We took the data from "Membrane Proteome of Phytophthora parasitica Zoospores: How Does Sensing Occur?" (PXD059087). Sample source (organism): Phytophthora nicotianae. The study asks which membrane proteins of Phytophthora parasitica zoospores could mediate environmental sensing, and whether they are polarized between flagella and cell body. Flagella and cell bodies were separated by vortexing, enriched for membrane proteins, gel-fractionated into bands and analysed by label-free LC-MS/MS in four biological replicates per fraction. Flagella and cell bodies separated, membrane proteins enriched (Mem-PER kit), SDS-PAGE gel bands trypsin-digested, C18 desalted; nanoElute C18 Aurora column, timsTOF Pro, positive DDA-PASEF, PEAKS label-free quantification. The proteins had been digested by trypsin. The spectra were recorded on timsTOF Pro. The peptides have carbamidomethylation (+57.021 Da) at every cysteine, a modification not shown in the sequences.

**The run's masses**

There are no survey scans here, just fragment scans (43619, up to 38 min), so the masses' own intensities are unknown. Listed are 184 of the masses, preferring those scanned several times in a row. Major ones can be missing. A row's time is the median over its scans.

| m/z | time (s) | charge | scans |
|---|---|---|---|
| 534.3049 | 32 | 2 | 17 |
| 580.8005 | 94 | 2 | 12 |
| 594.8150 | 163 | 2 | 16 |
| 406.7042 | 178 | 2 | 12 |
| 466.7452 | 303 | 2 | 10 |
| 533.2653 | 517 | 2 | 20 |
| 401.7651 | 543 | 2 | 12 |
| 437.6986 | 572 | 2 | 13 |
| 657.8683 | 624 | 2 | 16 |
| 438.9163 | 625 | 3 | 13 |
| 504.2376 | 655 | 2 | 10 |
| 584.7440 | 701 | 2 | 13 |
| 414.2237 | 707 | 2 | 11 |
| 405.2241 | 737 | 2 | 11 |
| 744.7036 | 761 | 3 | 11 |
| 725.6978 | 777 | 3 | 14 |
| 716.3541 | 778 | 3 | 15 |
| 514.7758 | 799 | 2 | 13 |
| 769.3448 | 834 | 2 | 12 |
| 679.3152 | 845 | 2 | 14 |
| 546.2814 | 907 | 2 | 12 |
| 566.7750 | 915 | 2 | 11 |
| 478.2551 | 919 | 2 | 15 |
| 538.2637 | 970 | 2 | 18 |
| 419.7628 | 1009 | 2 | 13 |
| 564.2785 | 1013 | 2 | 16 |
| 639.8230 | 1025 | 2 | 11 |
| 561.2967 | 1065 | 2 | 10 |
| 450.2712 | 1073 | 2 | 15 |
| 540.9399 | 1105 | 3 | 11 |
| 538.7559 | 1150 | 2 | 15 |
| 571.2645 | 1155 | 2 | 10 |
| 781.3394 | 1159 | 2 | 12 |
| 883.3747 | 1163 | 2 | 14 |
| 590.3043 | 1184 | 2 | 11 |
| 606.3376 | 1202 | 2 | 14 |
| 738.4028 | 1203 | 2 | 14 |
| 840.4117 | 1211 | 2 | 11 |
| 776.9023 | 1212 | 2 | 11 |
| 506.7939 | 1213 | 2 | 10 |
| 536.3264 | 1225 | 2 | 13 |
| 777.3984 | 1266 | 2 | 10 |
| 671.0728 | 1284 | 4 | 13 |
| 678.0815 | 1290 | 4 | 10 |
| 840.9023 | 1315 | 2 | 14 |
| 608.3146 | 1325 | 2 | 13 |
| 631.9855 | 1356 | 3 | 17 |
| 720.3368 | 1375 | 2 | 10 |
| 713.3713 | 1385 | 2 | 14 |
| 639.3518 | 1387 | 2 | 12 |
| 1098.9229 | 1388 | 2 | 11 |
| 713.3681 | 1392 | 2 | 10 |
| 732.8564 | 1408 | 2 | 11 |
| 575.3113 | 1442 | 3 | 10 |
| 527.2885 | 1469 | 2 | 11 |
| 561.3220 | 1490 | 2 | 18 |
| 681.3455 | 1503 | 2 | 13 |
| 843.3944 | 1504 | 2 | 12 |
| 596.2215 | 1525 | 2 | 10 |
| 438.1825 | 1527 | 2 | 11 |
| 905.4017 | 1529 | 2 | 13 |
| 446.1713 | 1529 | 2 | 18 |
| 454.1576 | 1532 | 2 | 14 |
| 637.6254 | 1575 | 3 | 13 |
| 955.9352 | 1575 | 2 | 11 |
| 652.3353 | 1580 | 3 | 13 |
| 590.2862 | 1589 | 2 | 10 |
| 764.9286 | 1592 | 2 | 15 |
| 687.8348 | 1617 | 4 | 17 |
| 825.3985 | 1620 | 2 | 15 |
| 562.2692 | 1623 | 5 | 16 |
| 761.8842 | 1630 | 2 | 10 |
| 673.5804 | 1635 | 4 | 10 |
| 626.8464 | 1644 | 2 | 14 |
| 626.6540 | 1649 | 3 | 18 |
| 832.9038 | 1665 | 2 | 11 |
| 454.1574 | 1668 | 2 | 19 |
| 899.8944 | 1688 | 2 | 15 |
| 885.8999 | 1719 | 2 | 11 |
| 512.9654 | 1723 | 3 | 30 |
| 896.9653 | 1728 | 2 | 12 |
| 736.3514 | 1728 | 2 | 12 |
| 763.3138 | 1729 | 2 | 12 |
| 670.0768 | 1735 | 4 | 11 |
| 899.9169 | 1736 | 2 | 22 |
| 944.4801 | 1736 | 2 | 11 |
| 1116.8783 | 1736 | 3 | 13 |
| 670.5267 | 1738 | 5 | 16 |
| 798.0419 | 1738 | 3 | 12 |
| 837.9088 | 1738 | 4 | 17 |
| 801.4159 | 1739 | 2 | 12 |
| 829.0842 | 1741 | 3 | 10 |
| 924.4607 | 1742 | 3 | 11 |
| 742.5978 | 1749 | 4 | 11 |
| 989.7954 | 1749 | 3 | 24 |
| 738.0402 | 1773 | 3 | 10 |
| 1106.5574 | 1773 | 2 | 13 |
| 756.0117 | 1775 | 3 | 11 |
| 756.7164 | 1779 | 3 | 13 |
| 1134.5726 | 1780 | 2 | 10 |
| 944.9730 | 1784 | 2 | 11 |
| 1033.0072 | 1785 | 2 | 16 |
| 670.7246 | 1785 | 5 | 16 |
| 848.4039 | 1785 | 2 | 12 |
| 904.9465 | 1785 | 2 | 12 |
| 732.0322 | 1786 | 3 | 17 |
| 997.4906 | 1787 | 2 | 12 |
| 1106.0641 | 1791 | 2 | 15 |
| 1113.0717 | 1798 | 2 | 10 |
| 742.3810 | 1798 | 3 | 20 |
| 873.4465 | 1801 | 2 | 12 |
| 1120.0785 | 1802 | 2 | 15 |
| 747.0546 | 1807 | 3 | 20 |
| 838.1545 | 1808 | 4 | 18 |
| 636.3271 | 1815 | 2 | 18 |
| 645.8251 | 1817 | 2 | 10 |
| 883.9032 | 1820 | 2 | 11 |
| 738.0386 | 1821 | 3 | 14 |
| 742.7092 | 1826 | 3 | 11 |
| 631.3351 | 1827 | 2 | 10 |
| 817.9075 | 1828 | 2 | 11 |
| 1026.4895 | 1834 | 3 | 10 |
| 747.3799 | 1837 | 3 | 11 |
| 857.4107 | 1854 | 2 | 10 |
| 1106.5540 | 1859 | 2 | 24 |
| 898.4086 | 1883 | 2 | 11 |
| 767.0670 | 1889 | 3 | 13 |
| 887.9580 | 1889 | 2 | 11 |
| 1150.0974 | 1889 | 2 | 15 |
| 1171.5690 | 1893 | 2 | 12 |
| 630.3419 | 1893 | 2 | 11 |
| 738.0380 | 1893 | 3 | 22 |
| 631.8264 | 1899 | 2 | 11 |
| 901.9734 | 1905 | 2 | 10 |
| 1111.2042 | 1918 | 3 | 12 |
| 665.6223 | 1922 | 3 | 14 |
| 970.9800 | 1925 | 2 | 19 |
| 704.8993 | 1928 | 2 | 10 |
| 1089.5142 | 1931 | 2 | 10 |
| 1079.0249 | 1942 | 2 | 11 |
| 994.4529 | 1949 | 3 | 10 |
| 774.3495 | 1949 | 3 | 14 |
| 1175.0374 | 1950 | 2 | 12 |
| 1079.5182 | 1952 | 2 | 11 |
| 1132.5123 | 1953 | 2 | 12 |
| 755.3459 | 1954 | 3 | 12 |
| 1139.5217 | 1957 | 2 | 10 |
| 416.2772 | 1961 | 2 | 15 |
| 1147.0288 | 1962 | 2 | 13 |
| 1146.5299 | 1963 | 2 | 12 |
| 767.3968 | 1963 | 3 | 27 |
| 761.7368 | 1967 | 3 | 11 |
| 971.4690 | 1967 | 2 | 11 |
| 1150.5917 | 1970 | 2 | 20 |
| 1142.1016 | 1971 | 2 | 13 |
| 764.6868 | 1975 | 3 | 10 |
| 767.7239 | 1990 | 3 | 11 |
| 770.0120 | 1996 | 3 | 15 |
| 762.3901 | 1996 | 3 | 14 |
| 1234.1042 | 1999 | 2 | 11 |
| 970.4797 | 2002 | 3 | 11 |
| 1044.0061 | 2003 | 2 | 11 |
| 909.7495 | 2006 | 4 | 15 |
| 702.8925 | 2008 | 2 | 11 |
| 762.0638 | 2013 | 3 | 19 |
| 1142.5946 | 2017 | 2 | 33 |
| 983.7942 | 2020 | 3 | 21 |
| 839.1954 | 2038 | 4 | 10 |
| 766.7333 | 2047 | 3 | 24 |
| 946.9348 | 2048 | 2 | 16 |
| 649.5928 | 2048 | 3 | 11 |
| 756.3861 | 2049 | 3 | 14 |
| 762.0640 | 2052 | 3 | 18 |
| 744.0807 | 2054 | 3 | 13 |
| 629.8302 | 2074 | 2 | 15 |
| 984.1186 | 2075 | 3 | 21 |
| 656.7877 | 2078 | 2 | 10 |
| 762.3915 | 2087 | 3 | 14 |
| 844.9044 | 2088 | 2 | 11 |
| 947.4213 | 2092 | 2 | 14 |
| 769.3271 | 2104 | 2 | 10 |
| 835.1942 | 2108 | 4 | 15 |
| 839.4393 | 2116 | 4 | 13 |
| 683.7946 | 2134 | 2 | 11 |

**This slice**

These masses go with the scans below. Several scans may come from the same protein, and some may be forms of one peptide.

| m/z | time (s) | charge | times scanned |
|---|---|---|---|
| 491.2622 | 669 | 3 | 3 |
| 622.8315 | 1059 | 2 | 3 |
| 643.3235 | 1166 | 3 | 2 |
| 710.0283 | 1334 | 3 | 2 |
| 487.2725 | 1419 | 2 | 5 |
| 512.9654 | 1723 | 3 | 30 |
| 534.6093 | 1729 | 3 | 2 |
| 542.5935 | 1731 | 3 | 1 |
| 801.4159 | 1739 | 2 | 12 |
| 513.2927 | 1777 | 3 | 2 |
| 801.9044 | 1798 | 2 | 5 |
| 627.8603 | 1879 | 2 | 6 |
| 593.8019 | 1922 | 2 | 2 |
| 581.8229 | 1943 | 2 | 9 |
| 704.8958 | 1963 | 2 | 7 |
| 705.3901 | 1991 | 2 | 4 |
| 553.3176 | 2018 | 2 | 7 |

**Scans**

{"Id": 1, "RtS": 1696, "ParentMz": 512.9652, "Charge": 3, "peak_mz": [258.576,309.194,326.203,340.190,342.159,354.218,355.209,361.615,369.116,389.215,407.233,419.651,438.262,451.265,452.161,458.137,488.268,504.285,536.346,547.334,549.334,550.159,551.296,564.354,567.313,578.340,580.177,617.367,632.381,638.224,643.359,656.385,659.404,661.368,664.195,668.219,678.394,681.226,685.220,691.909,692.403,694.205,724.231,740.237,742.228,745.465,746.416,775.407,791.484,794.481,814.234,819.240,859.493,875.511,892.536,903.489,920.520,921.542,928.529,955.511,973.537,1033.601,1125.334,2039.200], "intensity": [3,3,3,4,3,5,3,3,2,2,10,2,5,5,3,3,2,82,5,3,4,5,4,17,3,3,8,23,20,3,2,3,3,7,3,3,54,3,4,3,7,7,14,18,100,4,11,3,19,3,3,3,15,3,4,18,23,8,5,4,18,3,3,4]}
Putative IDs:
1. KGPAPLNLEIPPYK	99%
Source protein: Cytochrome b-c1 complex subunit Rieske, mitochondrial (AM587_10011233, W2M1B7)
Fragment matches:
| m/z | ion |
|---|---|
| 340.190 | int(EIP) |
| 354.218 | b4 |
| 407.233 | y3 |
| 451.265 | b5 |
| 504.285 | y4 |
| 547.334 | b6-NH3 |
| 564.354 | b6 |
| 567.313 | int(PLNLE) |
| 617.367 | y5 |
| 661.368 | b7-NH3 |
| 678.394 | b7 |
| 746.416 | y6 |
| 791.484 | b8 |
| 859.493 | y7 |
| 903.489 | b9-NH3 |
| 920.520 | b9 |
| 955.511 | y8-H2O |
| 973.537 | y8 |
| 1033.601 | b10 |

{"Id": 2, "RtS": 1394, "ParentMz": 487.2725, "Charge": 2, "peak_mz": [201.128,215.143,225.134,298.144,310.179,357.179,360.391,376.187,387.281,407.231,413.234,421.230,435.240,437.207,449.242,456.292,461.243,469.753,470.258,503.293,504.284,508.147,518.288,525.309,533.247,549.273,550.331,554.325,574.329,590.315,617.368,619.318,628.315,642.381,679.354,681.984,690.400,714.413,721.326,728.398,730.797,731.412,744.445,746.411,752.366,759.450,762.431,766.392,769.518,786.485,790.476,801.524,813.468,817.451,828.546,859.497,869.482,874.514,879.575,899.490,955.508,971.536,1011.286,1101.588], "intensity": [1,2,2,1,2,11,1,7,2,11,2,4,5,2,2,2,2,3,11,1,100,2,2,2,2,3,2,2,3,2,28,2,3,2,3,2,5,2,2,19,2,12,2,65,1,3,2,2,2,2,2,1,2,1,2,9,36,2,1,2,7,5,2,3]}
Against scan 1, the neutral mass is about 563.34 Da lighter. Recurring here: that scan's y3, y4, y5, y6 and y7. Moved by the same mass: that scan's b9 to 357.179 (b3 here), b10 to 470.258 (b4 here).
Putative IDs:
1. NLEIPPYK	99%
Source protein: Cytochrome b-c1 complex subunit Rieske, mitochondrial (AM587_10011233, W2M1B7)
Fragment matches:
| m/z | ion |
|---|---|
| 310.179 | y2 |
| 357.179 | b3 |
| 407.231 | y3 |
| 470.258 | b4 |
| 504.284 | y4 |
| 617.368 | y5 |
| 728.398 | y6-H2O |
| 746.411 | y6 |
| 859.497 | y7 |

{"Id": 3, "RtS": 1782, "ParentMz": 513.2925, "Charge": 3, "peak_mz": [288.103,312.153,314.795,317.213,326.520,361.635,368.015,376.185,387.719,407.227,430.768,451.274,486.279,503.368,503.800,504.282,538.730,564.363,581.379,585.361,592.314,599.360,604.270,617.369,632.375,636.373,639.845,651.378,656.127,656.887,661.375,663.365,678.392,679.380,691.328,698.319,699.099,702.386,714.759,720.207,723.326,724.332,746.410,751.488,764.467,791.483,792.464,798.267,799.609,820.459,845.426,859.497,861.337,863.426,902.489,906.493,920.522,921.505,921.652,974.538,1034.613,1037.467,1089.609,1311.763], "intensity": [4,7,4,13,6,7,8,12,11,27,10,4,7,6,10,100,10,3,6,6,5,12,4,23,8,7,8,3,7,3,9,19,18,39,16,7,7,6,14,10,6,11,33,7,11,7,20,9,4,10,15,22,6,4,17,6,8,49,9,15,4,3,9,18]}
Relative to scan 1, this peptide measures about 0.98 Da heavier. Recurring here: scan 1's b5, y3, y4, y5, y6 and y7. Shifted by that mass: that scan's b7 to 679.380, b8 to 792.464, b9 to 921.505.
Putative IDs:
1. KGPAPLN(+0.98)LEIPPYK	99%
Source protein: Cytochrome b-c1 complex subunit Rieske, mitochondrial (AM587_10011233, W2M1B7)
Fragment matches:
| m/z | ion |
|---|---|
| 407.227 | y3 |
| 451.274 | b5 |
| 504.282 | y4 |
| 617.369 | y5 |
| 661.375 | b7-H2O |
| 679.380 | b7 |
| 746.410 | y6 |
| 764.467 | a8 |
| 792.464 | b8 |
| 859.497 | y7 |
| 921.505 | b9 |

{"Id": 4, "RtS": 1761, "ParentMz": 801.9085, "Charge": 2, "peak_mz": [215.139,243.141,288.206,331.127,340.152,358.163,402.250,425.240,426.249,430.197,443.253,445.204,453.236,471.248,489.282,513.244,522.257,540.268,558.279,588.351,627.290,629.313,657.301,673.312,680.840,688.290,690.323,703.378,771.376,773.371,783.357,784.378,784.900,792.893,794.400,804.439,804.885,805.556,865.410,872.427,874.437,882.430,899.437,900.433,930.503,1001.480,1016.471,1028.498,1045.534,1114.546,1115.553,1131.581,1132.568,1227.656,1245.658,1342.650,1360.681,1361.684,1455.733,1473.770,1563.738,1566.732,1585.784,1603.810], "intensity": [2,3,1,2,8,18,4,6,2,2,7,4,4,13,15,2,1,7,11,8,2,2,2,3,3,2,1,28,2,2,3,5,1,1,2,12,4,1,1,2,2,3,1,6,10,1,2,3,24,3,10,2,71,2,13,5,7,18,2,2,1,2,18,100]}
Putative IDs:
1. EIDISN(+0.98)QVDVSNLR	98%
Source protein: Cytochrome b-c1 complex subunit Rieske, mitochondrial (AM587_10011233, W2M1B7)
Fragment matches:
| m/z | ion |
|---|---|
| 215.139 | a2 |
| 288.206 | y2 |
| 331.127 | int(SN(+0.98)Q) |
| 340.152 | b3-H2O |
| 358.163 | b3 |
| 402.250 | y3 |
| 430.197 | int(SN(+0.98)QV) |
| 443.253 | a4 |
| 453.236 | b4-H2O |
| 471.248 | b4 |
| 489.282 | y4 |
| 540.268 | b5-H2O |
| 558.279 | b5 |
| 588.351 | y5 |
| 673.312 | b6 |
| 680.840 | y12(2+) |
| 703.378 | y6 |
| 783.357 | b7-H2O |
| 792.893 | parent-H2O(2+) |
| 882.430 | b8-H2O |
| 900.433 | b8 |
| 930.503 | y8 |
| 1028.498 | y9-NH3 |
| 1045.534 | y9 |
| 1114.546 | b10 |
| 1115.553 | y10-NH3 |
| 1132.568 | y10 |
| 1227.656 | y11-H2O |
| 1245.658 | y11 |
| 1342.650 | y12-H2O |
| 1360.681 | y12 |
| 1455.733 | y13-H2O |
| 1473.770 | y13 |

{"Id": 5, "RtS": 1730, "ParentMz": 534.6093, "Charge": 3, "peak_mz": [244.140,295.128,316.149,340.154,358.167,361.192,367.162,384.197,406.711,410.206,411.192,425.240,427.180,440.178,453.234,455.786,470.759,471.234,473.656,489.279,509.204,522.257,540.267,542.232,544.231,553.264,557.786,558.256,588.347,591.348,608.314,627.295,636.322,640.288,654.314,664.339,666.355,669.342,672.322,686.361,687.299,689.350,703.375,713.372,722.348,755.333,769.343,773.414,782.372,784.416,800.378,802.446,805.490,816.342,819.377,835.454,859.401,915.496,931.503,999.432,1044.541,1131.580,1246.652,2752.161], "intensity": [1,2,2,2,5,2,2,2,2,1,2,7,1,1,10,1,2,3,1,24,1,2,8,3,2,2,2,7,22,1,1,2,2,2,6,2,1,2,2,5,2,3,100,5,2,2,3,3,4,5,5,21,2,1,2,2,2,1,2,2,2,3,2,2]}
Relative to scan 4, this peptide measures about 1.00 Da lighter. The peaks in common include scan 4's b3, y4, y5 and y6. Shifted by that mass: scan 4's b6 to 672.322, y9 to 1044.541, y10 to 1131.580.
Putative IDs:
1. EIDISNQVDVSNLR	99%
Source protein: Cytochrome b-c1 complex subunit Rieske, mitochondrial (AM587_10011233, W2M1B7)
Fragment matches:
| m/z | ion |
|---|---|
| 316.149 | int(DIS) |
| 340.154 | b3-H2O |
| 358.167 | b3 |
| 453.234 | b4-H2O |
| 489.279 | y4 |
| 540.267 | b5-H2O |
| 557.786 | y10-NH3(2+) |
| 588.347 | y5 |
| 654.314 | b6-H2O |
| 672.322 | b6 |
| 703.375 | y6 |
| 782.372 | b7-H2O |
| 800.378 | b7 |
| 802.446 | y7 |
| 1044.541 | y9 |
| 1131.580 | y10 |

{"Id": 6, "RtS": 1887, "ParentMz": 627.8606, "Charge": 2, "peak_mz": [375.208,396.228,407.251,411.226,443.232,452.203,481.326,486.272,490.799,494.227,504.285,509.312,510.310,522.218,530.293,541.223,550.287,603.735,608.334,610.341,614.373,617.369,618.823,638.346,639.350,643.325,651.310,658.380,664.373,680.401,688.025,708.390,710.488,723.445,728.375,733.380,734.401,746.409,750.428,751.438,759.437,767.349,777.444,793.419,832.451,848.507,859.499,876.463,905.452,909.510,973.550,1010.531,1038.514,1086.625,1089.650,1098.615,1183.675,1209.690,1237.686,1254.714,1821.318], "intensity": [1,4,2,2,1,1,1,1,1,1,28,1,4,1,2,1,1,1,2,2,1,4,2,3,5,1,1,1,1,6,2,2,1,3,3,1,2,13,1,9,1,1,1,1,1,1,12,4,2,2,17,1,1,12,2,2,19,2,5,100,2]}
Relative to scan 2, the neutral mass is about 281.18 Da heavier. Recurring here: scan 2's y4, y5, y6 and y7. Moved by the same mass: scan 2's b3 to 638.346 (b6 here), b4 to 751.438 (b7 here).
Putative IDs:
1. APLNLEIPPYK	99%
Source protein: Cytochrome b-c1 complex subunit Rieske, mitochondrial (AM587_10011233, W2M1B7)
Fragment matches:
| m/z | ion |
|---|---|
| 396.228 | b4 |
| 486.272 | y4-H2O |
| 504.285 | y4 |
| 509.312 | b5 |
| 617.369 | y5 |
| 638.346 | b6 |
| 680.401 | int(PLNLEI) |
| 723.445 | a7 |
| 734.401 | b7-NH3 |
| 746.409 | y6 |
| 751.438 | b7 |
| 859.499 | y7 |
| 973.550 | y8 |
| 1086.625 | y9 |
| 1183.675 | y10 |
| 1254.714 | parent |

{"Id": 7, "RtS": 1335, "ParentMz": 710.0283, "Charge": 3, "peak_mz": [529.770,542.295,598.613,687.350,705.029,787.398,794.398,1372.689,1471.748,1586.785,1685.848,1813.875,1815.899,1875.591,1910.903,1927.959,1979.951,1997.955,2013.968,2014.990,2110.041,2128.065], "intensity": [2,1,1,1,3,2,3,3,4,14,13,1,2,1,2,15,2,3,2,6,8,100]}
Putative IDs:
1. ISNQVDVSNLRDPETDAVR	99%
Source protein: Cytochrome b-c1 complex subunit Rieske, mitochondrial (AM587_10011233, W2M1B7)
Fragment matches:
| m/z | ion |
|---|---|
| 529.770 | y9(2+) |
| 542.295 | b5 |
| 787.398 | y7 |
| 1372.689 | y12 |
| 1471.748 | y13 |
| 1586.785 | y14 |
| 1685.848 | y15 |
| 1927.959 | y17 |
| 1997.955 | y18-NH3 |
| 2014.990 | y18 |
| 2128.065 | parent |

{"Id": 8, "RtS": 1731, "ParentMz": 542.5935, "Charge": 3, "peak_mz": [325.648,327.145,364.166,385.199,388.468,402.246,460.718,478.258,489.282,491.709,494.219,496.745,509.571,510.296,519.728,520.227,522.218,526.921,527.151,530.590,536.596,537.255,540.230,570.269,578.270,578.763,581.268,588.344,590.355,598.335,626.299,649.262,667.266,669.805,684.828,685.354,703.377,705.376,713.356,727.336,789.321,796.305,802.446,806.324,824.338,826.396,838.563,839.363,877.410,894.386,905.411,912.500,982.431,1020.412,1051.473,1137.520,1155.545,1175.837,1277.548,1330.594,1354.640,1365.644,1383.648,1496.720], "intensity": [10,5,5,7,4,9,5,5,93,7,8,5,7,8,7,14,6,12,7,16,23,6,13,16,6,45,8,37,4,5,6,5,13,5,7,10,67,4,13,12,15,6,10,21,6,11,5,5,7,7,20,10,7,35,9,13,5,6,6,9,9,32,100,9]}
Compared with scan 5, the neutral mass is about 23.95 Da heavier. The peaks in common include that scan's y4 and y5. Moved by the same mass: scan 5's y6 to 727.336, y7 to 826.396, y10 to 1155.545.
Putative IDs:
1. EIDISNQVDVSNLR with an aluminium ion in place of three protons (+23.958 Da) (unlocalised)	90%
Source protein: Cytochrome b-c1 complex subunit Rieske, mitochondrial (AM587_10011233, W2M1B7)
Fragment matches:
| m/z | ion |
|---|---|
| 364.166 | y6(2+) |
| 402.246 | y3 |
| 489.282 | y4 |
| 536.596 | parent-H2O(3+) |
| 578.270 | y10(2+) |
| 588.344 | y5 |
| 626.299 | y11-NH3(2+) |
| 727.336 | y6 |
| 826.396 | y7 |
| 1020.412 | b9-H2O |
| 1051.473 | y9-NH3 |
| 1137.520 | b10 |
| 1155.545 | y10 |
| 1365.644 | y12-H2O |
| 1383.648 | y12 |
| 1496.720 | y13 |

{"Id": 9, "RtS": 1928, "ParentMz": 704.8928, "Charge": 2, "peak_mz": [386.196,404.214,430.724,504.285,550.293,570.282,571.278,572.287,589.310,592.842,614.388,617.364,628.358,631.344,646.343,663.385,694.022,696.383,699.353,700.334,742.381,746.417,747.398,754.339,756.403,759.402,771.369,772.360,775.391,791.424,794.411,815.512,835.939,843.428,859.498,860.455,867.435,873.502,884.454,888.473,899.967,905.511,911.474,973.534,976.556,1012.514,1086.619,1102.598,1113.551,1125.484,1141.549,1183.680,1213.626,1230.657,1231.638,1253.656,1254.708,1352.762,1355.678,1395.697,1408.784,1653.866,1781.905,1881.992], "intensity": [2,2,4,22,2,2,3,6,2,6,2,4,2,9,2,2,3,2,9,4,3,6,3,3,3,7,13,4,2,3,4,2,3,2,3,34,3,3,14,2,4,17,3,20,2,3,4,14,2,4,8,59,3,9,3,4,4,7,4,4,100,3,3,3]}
Against scan 1, the neutral mass is about 128.10 Da lighter. The peaks in common include scan 1's y4, y5, y6, y7 and y8. Moved by the same mass: that scan's b7 to 550.293 (b6 here), b8 to 663.385 (b7 here), b10 to 905.511 (b9 here).
Putative IDs:
1. GPAPLNLEIPPYK	99%
Source protein: Cytochrome b-c1 complex subunit Rieske, mitochondrial (AM587_10011233, W2M1B7)
Fragment matches:
| m/z | ion |
|---|---|
| 504.285 | y4 |
| 550.293 | b6 |
| 617.364 | y5 |
| 646.343 | b7-NH3 |
| 663.385 | b7 |
| 696.383 | parent-NH3(2+) |
| 746.417 | y6 |
| 775.391 | b8-NH3 |
| 859.498 | y7 |
| 888.473 | b9-NH3 |
| 905.511 | b9 |
| 973.534 | y8 |
| 1086.619 | y9 |
| 1183.680 | y10 |
| 1254.708 | y11 |
| 1408.784 | parent |
Likely interfering peptide: SEVQQQALQELTQNLQEK, 3+, precursor 705.36. Ions: y3 404.214, y5 631.344, y6 759.402, b7 771.369, y7 860.455, b8 884.454, b9 1012.514, b10 1141.549, b12 1355.678

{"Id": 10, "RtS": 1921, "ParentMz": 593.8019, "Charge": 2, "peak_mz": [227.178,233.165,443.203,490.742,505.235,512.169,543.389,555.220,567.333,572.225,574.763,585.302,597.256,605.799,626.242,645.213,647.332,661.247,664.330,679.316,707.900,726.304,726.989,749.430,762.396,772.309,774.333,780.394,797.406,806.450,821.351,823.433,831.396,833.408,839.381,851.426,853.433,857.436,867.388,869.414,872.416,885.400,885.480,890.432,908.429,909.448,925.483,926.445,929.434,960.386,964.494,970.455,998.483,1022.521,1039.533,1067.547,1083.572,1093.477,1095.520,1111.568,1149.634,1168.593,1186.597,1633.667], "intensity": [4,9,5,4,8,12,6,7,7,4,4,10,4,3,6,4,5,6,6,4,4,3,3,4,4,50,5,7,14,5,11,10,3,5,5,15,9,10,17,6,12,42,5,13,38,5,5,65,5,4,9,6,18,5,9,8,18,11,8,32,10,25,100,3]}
Putative IDs:
1. FIEDDKILLG, carrying an aluminium ion in place of three protons (+23.958 Da) at an undetermined site	90%
Source protein: Cytochrome b-c1 complex subunit Rieske, mitochondrial (AM587_10011233, W2M1B7)
Fragment matches:
| m/z | ion |
|---|---|
| 227.178 | int(IL) |
| 233.165 | a2 |
| 443.203 | b7(2+) |
| 490.742 | b8-H2O(2+) |
| 505.235 | b4 |
| 543.389 | y5 |
| 772.309 | b6 |
| 797.406 | y7 |
| 867.388 | b7-H2O |
| 885.400 | b7 |
| 908.429 | y8-H2O |
| 926.445 | y8 |
| 998.483 | b8 |
| 1039.533 | y9 |
| 1083.572 | a9 |
| 1111.568 | b9 |
| 1186.597 | parent |

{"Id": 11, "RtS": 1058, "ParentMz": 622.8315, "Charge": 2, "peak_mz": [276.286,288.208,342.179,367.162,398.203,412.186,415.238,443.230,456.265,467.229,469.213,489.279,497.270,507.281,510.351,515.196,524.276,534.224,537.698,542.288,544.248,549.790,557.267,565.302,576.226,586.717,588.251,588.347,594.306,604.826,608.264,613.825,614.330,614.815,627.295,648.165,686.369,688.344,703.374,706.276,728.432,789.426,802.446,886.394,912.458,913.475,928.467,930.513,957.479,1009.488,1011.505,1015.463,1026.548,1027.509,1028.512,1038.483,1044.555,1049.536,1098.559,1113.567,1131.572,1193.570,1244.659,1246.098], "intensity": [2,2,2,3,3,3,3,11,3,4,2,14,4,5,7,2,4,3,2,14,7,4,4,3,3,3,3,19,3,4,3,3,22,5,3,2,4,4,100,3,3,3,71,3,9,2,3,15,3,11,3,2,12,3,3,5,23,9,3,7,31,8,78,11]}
Compared with scan 5, this peptide measures about 357.16 Da lighter. Shared peaks include that scan's y4, y5, y6, y7, y9 and y10. Shifted by that mass: scan 5's b7 to 443.230 (b4 here).
Putative IDs:
1. ISNQVDVSNLR	99%
Source protein: Cytochrome b-c1 complex subunit Rieske, mitochondrial (AM587_10011233, W2M1B7)
Fragment matches:
| m/z | ion |
|---|---|
| 288.208 | y2 |
| 342.179 | int(NQV) |
| 443.230 | b4 |
| 489.279 | y4 |
| 524.276 | b5-H2O |
| 542.288 | b5 |
| 588.347 | y5 |
| 613.825 | parent-H2O(2+) |
| 614.330 | parent-NH3(2+) |
| 703.374 | y6 |
| 802.446 | y7 |
| 913.475 | y8-NH3 |
| 930.513 | y8 |
| 957.479 | b9 |
| 1026.548 | y9-H2O |
| 1027.509 | y9-NH3 |
| 1028.512 | y9-NH3 isotope |
| 1044.555 | y9 |
| 1113.567 | y10-H2O |
| 1131.572 | y10 |
| 1244.659 | parent |

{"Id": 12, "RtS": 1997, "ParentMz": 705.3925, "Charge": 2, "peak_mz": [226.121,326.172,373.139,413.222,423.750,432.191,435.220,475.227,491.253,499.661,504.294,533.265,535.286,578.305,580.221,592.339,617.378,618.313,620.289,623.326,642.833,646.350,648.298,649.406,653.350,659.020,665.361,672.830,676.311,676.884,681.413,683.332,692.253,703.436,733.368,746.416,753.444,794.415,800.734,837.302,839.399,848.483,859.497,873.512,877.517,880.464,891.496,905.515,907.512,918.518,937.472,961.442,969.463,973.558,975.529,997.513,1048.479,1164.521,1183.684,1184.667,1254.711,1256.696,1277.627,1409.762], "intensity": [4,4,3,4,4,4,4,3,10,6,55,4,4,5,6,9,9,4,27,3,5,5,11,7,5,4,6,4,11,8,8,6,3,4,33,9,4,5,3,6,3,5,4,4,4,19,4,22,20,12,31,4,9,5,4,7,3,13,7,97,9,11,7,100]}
Putative IDs:
1. GPAPLNLEIPPYK isolated at M+1	60%
Source protein: Cytochrome b-c1 complex subunit Rieske, mitochondrial (AM587_10011233, W2M1B7), if the peptide is right
Fragment matches:
| m/z | ion |
|---|---|
| 226.121 | b3 |
| 504.294 | y4 |
| 592.339 | y10(2+) |
| 617.378 | y5 |
| 646.350 | b7-NH3 |
| 746.416 | y6 |
| 859.497 | y7 |
| 877.517 | a9 |
| 905.515 | b9 |
| 973.558 | y8 |
| 1183.684 | y10 |
| 1254.711 | y11 |

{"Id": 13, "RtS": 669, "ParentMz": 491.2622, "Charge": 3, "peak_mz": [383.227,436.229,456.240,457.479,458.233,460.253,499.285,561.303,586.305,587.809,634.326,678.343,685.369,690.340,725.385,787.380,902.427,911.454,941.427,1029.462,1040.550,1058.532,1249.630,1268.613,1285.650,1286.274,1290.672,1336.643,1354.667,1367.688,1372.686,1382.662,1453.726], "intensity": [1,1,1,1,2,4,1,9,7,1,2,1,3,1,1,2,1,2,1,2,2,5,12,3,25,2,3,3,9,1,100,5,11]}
Putative IDs:
1. VSNLRDPETDAVR	90%
Source protein: Cytochrome b-c1 complex subunit Rieske, mitochondrial (AM587_10011233, W2M1B7)
Fragment matches:
| m/z | ion |
|---|---|
| 456.240 | b8(2+) |
| 458.233 | y12(3+) |
| 460.253 | y4 |
| 561.303 | y5 |
| 586.305 | y10(2+) |
| 634.326 | y11-H2O(2+) |
| 678.343 | y12-NH3(2+) |
| 685.369 | b6 |
| 690.340 | y6 |
| 787.380 | y7 |
| 902.427 | y8 |
| 911.454 | b8 |
| 1058.532 | y9 |
| 1268.613 | y11-NH3 |
| 1285.650 | y11 |
| 1354.667 | y12-H2O |
| 1372.686 | y12 |

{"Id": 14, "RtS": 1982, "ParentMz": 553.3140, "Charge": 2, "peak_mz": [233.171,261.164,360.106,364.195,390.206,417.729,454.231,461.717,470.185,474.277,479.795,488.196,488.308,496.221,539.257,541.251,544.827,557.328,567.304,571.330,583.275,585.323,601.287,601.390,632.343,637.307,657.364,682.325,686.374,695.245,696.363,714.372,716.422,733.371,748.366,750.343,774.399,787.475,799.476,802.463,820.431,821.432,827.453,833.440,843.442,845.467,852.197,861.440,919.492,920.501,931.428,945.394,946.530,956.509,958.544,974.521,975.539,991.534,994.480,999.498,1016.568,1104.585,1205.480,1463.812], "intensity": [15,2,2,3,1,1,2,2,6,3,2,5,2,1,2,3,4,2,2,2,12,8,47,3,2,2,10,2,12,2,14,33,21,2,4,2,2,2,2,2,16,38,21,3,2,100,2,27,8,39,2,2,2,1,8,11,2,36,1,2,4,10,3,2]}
Relative to scan 10, this peptide measures about 80.98 Da lighter. Shifted by that mass: that scan's y7 to 716.422 (y6 here), y8 to 845.467 (y7 here), y9 to 958.544 (y8 here).
Putative IDs:
1. FIEDDKILL	99%
Source protein: Cytochrome b-c1 complex subunit Rieske, mitochondrial (AM587_10011233, W2M1B7)
Fragment matches:
| m/z | ion |
|---|---|
| 261.164 | b2 |
| 360.106 | int(EDD) |
| 390.206 | b3 |
| 601.390 | y5 |
| 716.422 | y6 |
| 748.366 | b6 |
| 827.453 | y7-H2O |
| 833.440 | a7 |
| 843.442 | b7-H2O |
| 845.467 | y7 |
| 861.440 | b7 |
| 946.530 | a8 |
| 956.509 | b8-H2O |
| 958.544 | y8 |
| 974.521 | b8 |

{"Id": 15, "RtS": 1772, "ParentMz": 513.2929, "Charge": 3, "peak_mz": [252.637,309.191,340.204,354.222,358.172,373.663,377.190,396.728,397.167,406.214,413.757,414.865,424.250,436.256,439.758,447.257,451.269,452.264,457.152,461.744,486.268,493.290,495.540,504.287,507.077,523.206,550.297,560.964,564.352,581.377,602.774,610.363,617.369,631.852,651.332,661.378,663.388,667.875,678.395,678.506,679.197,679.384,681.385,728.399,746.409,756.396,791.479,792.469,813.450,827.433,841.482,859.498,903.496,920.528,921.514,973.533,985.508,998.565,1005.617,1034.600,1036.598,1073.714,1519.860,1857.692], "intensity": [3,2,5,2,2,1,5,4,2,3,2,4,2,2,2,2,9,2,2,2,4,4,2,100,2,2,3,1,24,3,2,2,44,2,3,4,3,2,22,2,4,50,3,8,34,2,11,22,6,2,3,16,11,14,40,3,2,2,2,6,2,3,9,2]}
Same precursor as scan 3 and at about the same time. Shared peaks include scan 3's b5, b7, b8, b9, y4, y5, y6 and y7.
Putative IDs:
1. KGPAPLN(+0.98)LEIPPYK	90%
Source protein: Cytochrome b-c1 complex subunit Rieske, mitochondrial (AM587_10011233, W2M1B7)
Fragment matches:
| m/z | ion |
|---|---|
| 309.191 | y5(2+) |
| 354.222 | b4 |
| 451.269 | b5 |
| 504.287 | y4 |
| 564.352 | b6 |
| 617.369 | y5 |
| 661.378 | b7-H2O |
| 667.875 | y12-H2O(2+) |
| 679.384 | b7 |
| 681.385 | int(PLN(+0.98)LEI) |
| 728.399 | y6-H2O |
| 746.409 | y6 |
| 792.469 | b8 |
| 841.482 | y7-H2O |
| 859.498 | y7 |
| 903.496 | b9-H2O |
| 921.514 | b9 |
| 1034.600 | b10 |

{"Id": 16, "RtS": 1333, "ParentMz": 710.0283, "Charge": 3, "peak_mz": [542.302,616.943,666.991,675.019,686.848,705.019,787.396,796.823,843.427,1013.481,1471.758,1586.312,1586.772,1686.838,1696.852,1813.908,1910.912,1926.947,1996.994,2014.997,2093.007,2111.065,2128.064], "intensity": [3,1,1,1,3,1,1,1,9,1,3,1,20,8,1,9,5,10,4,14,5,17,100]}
Same precursor as scan 7 and at about the same time. Shared peaks include scan 7's b5, y7, y13, y14 and y18.
Putative IDs:
1. ISNQVDVSNLRDPETDAVR	90%
Source protein: Cytochrome b-c1 complex subunit Rieske, mitochondrial (AM587_10011233, W2M1B7)
Fragment matches:
| m/z | ion |
|---|---|
| 542.302 | b5 |
| 686.848 | y12(2+) |
| 787.396 | y7 |
| 843.427 | b8 |
| 1471.758 | y13 |
| 1586.772 | y14 |
| 1813.908 | y16 |
| 1910.912 | y17-NH3 |
| 1996.994 | y18-H2O |
| 2014.997 | y18 |
| 2128.064 | parent |

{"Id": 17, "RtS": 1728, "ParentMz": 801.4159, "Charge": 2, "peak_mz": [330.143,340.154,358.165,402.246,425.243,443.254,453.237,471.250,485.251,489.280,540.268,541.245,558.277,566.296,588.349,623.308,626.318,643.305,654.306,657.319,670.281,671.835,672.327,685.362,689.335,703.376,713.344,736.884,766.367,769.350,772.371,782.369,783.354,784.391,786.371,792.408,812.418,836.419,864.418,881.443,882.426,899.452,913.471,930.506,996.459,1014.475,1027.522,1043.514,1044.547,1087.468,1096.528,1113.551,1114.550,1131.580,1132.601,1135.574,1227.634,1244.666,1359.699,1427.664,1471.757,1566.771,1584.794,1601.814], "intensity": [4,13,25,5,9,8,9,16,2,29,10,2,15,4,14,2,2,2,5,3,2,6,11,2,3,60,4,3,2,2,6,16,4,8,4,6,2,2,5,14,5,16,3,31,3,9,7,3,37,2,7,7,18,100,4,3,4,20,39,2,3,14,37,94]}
Same neutral mass as scan 5, in a different charge state and at about the same time. The peaks in common include that scan's b3, b6, y4, y5, y6, y9 and y10.
Putative IDs:
1. EIDISNQVDVSNLR	99%
Source protein: Cytochrome b-c1 complex subunit Rieske, mitochondrial (AM587_10011233, W2M1B7)
Fragment matches:
| m/z | ion |
|---|---|
| 330.143 | int(SNQ) |
| 340.154 | b3-H2O |
| 358.165 | b3 |
| 402.246 | y3 |
| 443.254 | a4 |
| 453.237 | b4-H2O |
| 471.250 | b4 |
| 489.280 | y4 |
| 540.268 | b5-H2O |
| 558.277 | b5 |
| 566.296 | y10(2+) |
| 588.349 | y5 |
| 654.306 | b6-H2O |
| 671.835 | y12-NH3(2+) |
| 672.327 | b6 |
| 685.362 | y6-H2O |
| 703.376 | y6 |
| 736.884 | y13(2+) |
| 782.369 | b7-H2O |
| 783.354 | b7-NH3 |
| 792.408 | parent-H2O(2+) |
| 881.443 | b8-H2O |
| 882.426 | b8-NH3 |
| 899.452 | b8 |
| 913.471 | y8-NH3 |
| 930.506 | y8 |
| 996.459 | b9-H2O |
| 1014.475 | b9 |
| 1027.522 | y9-NH3 |
| 1044.547 | y9 |
| 1096.528 | b10-NH3 |
| 1113.551 | b10 |
| 1114.550 | y10-NH3 |
| 1131.580 | y10 |
| 1227.634 | y11-NH3 |
| 1244.666 | y11 |
| 1359.699 | y12 |
| 1601.814 | parent |

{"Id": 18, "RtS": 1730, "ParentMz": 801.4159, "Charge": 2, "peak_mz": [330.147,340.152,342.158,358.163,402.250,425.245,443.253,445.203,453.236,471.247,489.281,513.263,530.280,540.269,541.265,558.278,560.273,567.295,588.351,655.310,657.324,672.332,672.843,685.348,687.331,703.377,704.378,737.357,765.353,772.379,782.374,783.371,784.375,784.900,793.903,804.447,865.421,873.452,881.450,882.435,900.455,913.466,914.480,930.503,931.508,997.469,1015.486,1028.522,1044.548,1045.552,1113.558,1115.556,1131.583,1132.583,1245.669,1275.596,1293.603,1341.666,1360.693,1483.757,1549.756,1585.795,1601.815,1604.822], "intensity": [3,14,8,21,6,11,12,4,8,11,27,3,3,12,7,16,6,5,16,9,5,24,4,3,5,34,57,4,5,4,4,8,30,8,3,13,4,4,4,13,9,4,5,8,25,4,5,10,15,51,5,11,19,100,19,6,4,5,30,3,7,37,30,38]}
Same precursor as scan 17 and at about the same time. Shared peaks include that scan's b10, y3, y4, y5, y6, y8, y9 and y10.
Putative IDs:
1. EIDISNQVDVSNLR	99%
Source protein: Cytochrome b-c1 complex subunit Rieske, mitochondrial (AM587_10011233, W2M1B7)
Fragment matches:
| m/z | ion |
|---|---|
| 340.152 | b3-H2O |
| 358.163 | b3 |
| 402.250 | y3 |
| 443.253 | a4 |
| 453.236 | b4-H2O |
| 471.247 | b4 |
| 489.281 | y4 |
| 540.269 | b5-H2O |
| 558.278 | b5 |
| 588.351 | y5 |
| 672.332 | b6 |
| 703.377 | y6 |
| 782.374 | b7-H2O |
| 881.450 | b8-H2O |
| 882.435 | b8-NH3 |
| 930.503 | y8 |
| 1044.548 | y9 |
| 1113.558 | b10 |
| 1131.583 | y10 |
| 1601.815 | parent |

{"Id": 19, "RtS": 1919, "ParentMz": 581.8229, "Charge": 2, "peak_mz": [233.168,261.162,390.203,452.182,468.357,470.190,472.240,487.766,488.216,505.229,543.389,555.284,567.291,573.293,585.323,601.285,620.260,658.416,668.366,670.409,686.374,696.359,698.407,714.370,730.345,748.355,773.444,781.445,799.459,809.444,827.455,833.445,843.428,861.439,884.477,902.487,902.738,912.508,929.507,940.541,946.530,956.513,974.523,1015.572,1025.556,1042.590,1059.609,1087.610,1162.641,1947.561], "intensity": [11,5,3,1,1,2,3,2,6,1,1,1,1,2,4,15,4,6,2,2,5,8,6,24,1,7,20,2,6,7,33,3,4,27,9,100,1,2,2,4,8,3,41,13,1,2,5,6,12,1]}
Against scan 10, the neutral mass is about 23.96 Da lighter. The peaks in common include scan 10's b4 and y5. Shifted by that mass: that scan's b6 to 748.355, b7 to 861.439, b8 to 974.523, b9 to 1087.610, y7 to 773.444.
Putative IDs:
1. FIEDDKILLG	99%
Source protein: Cytochrome b-c1 complex subunit Rieske, mitochondrial (AM587_10011233, W2M1B7)
Fragment matches:
| m/z | ion |
|---|---|
| 233.168 | a2 |
| 261.162 | b2 |
| 390.203 | b3 |
| 468.357 | int(KILL) |
| 472.240 | int(DDKI) |
| 487.766 | b8(2+) |
| 505.229 | b4 |
| 543.389 | y5 |
| 620.260 | b5 |
| 658.416 | y6 |
| 730.345 | b6-H2O |
| 748.355 | b6 |
| 773.444 | y7 |
| 833.445 | a7 |
| 843.428 | b7-H2O |
| 861.439 | b7 |
| 884.477 | y8-H2O |
| 902.487 | y8 |
| 946.530 | a8 |
| 956.513 | b8-H2O |
| 974.523 | b8 |
| 1015.572 | y9 |
| 1059.609 | a9 |
| 1087.610 | b9 |
| 1162.641 | parent |

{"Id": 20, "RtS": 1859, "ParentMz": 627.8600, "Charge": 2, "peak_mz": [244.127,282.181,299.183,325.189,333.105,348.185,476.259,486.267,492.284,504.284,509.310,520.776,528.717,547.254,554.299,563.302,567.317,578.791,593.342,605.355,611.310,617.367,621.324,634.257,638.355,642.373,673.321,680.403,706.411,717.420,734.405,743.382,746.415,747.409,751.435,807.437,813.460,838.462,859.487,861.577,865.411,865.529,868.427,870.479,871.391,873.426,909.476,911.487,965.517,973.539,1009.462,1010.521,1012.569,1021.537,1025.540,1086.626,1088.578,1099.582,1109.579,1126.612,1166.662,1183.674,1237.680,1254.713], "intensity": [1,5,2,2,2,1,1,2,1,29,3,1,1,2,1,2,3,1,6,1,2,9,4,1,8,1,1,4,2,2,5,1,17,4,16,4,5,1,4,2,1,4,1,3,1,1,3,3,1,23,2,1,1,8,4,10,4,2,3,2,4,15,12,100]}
The same precursor as scan 6 and at about the same time. The peaks in common include scan 6's b7, y4, y5, y6, y7, y8, y9 and y10.
Putative IDs:
1. APLNLEIPPYK	99%
Source protein: Cytochrome b-c1 complex subunit Rieske, mitochondrial (AM587_10011233, W2M1B7)
Fragment matches:
| m/z | ion |
|---|---|
| 282.181 | b3 |
| 325.189 | int(PLN) |
| 492.284 | b5-NH3 |
| 504.284 | y4 |
| 509.310 | b5 |
| 567.317 | int(PLNLE) |
| 617.367 | y5 |
| 621.324 | b6-NH3 |
| 638.355 | b6 |
| 680.403 | int(PLNLEI) |
| 734.405 | b7-NH3 |
| 746.415 | y6 |
| 751.435 | b7 |
| 859.487 | y7 |
| 973.539 | y8 |
| 1086.626 | y9 |
| 1166.662 | y10-NH3 |
| 1183.674 | y10 |
| 1254.713 | parent |

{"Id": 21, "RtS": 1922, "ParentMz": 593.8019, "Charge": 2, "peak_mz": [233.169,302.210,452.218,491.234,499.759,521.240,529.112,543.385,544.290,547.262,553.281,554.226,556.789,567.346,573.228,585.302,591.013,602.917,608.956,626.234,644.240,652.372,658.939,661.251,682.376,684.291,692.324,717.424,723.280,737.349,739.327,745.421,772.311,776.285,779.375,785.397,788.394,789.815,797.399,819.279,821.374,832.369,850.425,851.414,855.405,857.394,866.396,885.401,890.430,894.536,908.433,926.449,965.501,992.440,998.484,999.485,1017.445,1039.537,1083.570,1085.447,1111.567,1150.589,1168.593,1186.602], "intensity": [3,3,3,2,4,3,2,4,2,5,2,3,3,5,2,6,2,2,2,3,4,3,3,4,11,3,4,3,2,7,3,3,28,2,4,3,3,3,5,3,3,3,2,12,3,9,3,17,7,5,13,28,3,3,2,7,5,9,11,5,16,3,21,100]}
Same precursor as scan 10 and at about the same time. Shared peaks include that scan's b6, b7, b8, b9, y5, y7, y8 and y9.
Putative IDs:
1. FIEDDKILLG + an aluminium ion in place of three protons (+23.958 Da) (site open)	90%
Source protein: Cytochrome b-c1 complex subunit Rieske, mitochondrial (AM587_10011233, W2M1B7)
Fragment matches:
| m/z | ion |
|---|---|
| 233.169 | a2 |
| 302.210 | y3 |
| 491.234 | b8-NH3(2+) |
| 543.385 | y5 |
| 682.376 | y6 |
| 772.311 | b6 |
| 797.399 | y7 |
| 885.401 | b7 |
| 908.433 | y8-H2O |
| 926.449 | y8 |
| 998.484 | b8 |
| 1039.537 | y9 |
| 1083.570 | a9 |
| 1111.567 | b9 |
| 1186.602 | parent |

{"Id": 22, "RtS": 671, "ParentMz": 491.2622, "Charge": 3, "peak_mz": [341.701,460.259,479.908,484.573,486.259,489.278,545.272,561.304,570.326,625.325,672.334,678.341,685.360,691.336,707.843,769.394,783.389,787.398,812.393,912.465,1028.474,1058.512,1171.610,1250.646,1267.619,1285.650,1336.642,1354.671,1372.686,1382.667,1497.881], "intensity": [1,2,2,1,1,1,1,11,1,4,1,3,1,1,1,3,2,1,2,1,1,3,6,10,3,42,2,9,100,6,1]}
Same precursor as scan 13 and at about the same time. Shared peaks include scan 13's b6, y4, y5, y7, y9, y11 and y12.
Putative IDs:
1. VSNLRDPETDAVR	90%
Source protein: Cytochrome b-c1 complex subunit Rieske, mitochondrial (AM587_10011233, W2M1B7)
Fragment matches:
| m/z | ion |
|---|---|
| 460.259 | y4 |
| 561.304 | y5 |
| 570.326 | b5 |
| 672.334 | y6-H2O |
| 678.341 | y12-NH3(2+) |
| 685.360 | b6 |
| 769.394 | y7-H2O |
| 787.398 | y7 |
| 1058.512 | y9 |
| 1171.610 | y10 |
| 1267.619 | y11-H2O |
| 1285.650 | y11 |
| 1354.671 | y12-H2O |
| 1372.686 | y12 |

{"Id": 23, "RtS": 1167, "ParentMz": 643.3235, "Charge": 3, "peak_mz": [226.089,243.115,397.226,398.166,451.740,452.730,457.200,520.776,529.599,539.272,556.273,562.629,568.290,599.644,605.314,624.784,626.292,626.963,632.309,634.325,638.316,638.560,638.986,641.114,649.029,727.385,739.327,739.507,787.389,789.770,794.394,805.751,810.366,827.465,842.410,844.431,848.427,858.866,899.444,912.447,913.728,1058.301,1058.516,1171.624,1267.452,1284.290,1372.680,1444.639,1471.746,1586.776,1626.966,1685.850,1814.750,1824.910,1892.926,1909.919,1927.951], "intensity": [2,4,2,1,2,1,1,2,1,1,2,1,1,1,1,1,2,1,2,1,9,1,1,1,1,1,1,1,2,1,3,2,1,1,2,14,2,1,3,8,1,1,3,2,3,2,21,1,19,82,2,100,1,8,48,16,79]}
Putative IDs:
1. NQVDVSNLRDPETDAVR	35%
Source protein: Cytochrome b-c1 complex subunit Rieske, mitochondrial (AM587_10011233, W2M1B7), if the peptide is right
Fragment matches:
| m/z | ion |
|---|---|
| 457.200 | b4 |
| 529.599 | y14(3+) |
| 556.273 | b5 |
| 634.325 | y11-H2O(2+) |
| 727.385 | y13-H2O(2+) |
| 739.327 | b7-H2O |
| 787.389 | y7 |
| 1058.516 | y9 |
| 1171.624 | y10 |
| 1372.680 | y12 |
| 1471.746 | y13 |
| 1586.776 | y14 |
| 1685.850 | y15 |
| 1927.951 | parent |

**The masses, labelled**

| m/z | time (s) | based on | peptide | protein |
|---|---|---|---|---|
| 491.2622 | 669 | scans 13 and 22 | VSNLRDPETDAVR | Cytochrome b-c1 complex subunit Rieske, mitochondrial (W2M1B7) |
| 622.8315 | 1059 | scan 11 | ISNQVDVSNLR | Cytochrome b-c1 complex subunit Rieske, mitochondrial (W2M1B7) |
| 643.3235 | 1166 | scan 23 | NQVDVSNLRDPETDAVR (only a guess) | Cytochrome b-c1 complex subunit Rieske, mitochondrial (W2M1B7), if the peptide is right |
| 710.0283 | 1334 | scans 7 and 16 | ISNQVDVSNLRDPETDAVR | Cytochrome b-c1 complex subunit Rieske, mitochondrial (W2M1B7) |
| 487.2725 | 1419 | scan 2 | NLEIPPYK | Cytochrome b-c1 complex subunit Rieske, mitochondrial (W2M1B7) |
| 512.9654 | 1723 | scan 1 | KGPAPLNLEIPPYK | Cytochrome b-c1 complex subunit Rieske, mitochondrial (W2M1B7) |
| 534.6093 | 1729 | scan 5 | EIDISNQVDVSNLR | Cytochrome b-c1 complex subunit Rieske, mitochondrial (W2M1B7) |
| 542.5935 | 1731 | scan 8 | EIDISNQVDVSNLR with an aluminium ion in place of three protons (+23.958 Da) (unlocalised) | Cytochrome b-c1 complex subunit Rieske, mitochondrial (W2M1B7) |
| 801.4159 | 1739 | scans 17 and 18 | EIDISNQVDVSNLR | Cytochrome b-c1 complex subunit Rieske, mitochondrial (W2M1B7) |
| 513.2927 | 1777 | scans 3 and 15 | KGPAPLN(+0.98)LEIPPYK | Cytochrome b-c1 complex subunit Rieske, mitochondrial (W2M1B7) |
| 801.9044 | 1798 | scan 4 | EIDISN(+0.98)QVDVSNLR | Cytochrome b-c1 complex subunit Rieske, mitochondrial (W2M1B7) |
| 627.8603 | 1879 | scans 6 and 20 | APLNLEIPPYK | Cytochrome b-c1 complex subunit Rieske, mitochondrial (W2M1B7) |
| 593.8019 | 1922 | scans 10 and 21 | FIEDDKILLG, carrying an aluminium ion in place of three protons (+23.958 Da) at an undetermined site | Cytochrome b-c1 complex subunit Rieske, mitochondrial (W2M1B7) |
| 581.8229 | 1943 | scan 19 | FIEDDKILLG | Cytochrome b-c1 complex subunit Rieske, mitochondrial (W2M1B7) |
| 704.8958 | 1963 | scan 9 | GPAPLNLEIPPYK | Cytochrome b-c1 complex subunit Rieske, mitochondrial (W2M1B7) |
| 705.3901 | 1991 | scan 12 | GPAPLNLEIPPYK isolated at M+1 (uncertain) | Cytochrome b-c1 complex subunit Rieske, mitochondrial (W2M1B7), if the peptide is right |
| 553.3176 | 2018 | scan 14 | FIEDDKILL | Cytochrome b-c1 complex subunit Rieske, mitochondrial (W2M1B7) |

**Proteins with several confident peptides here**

- Scans 1, 2, 3, 4, 5, 6, 7, 8, 9, 10, 11, 13, 14, 15, 16, 17, 18, 19, 20, 21 and 22: 10 peptides of Cytochrome b-c1 complex subunit Rieske, mitochondrial (AM587_10011233, W2M1B7). These scans cover residues 124-145 and 192-215 of its 215 residues. Scans 12 and 23 may belong here too.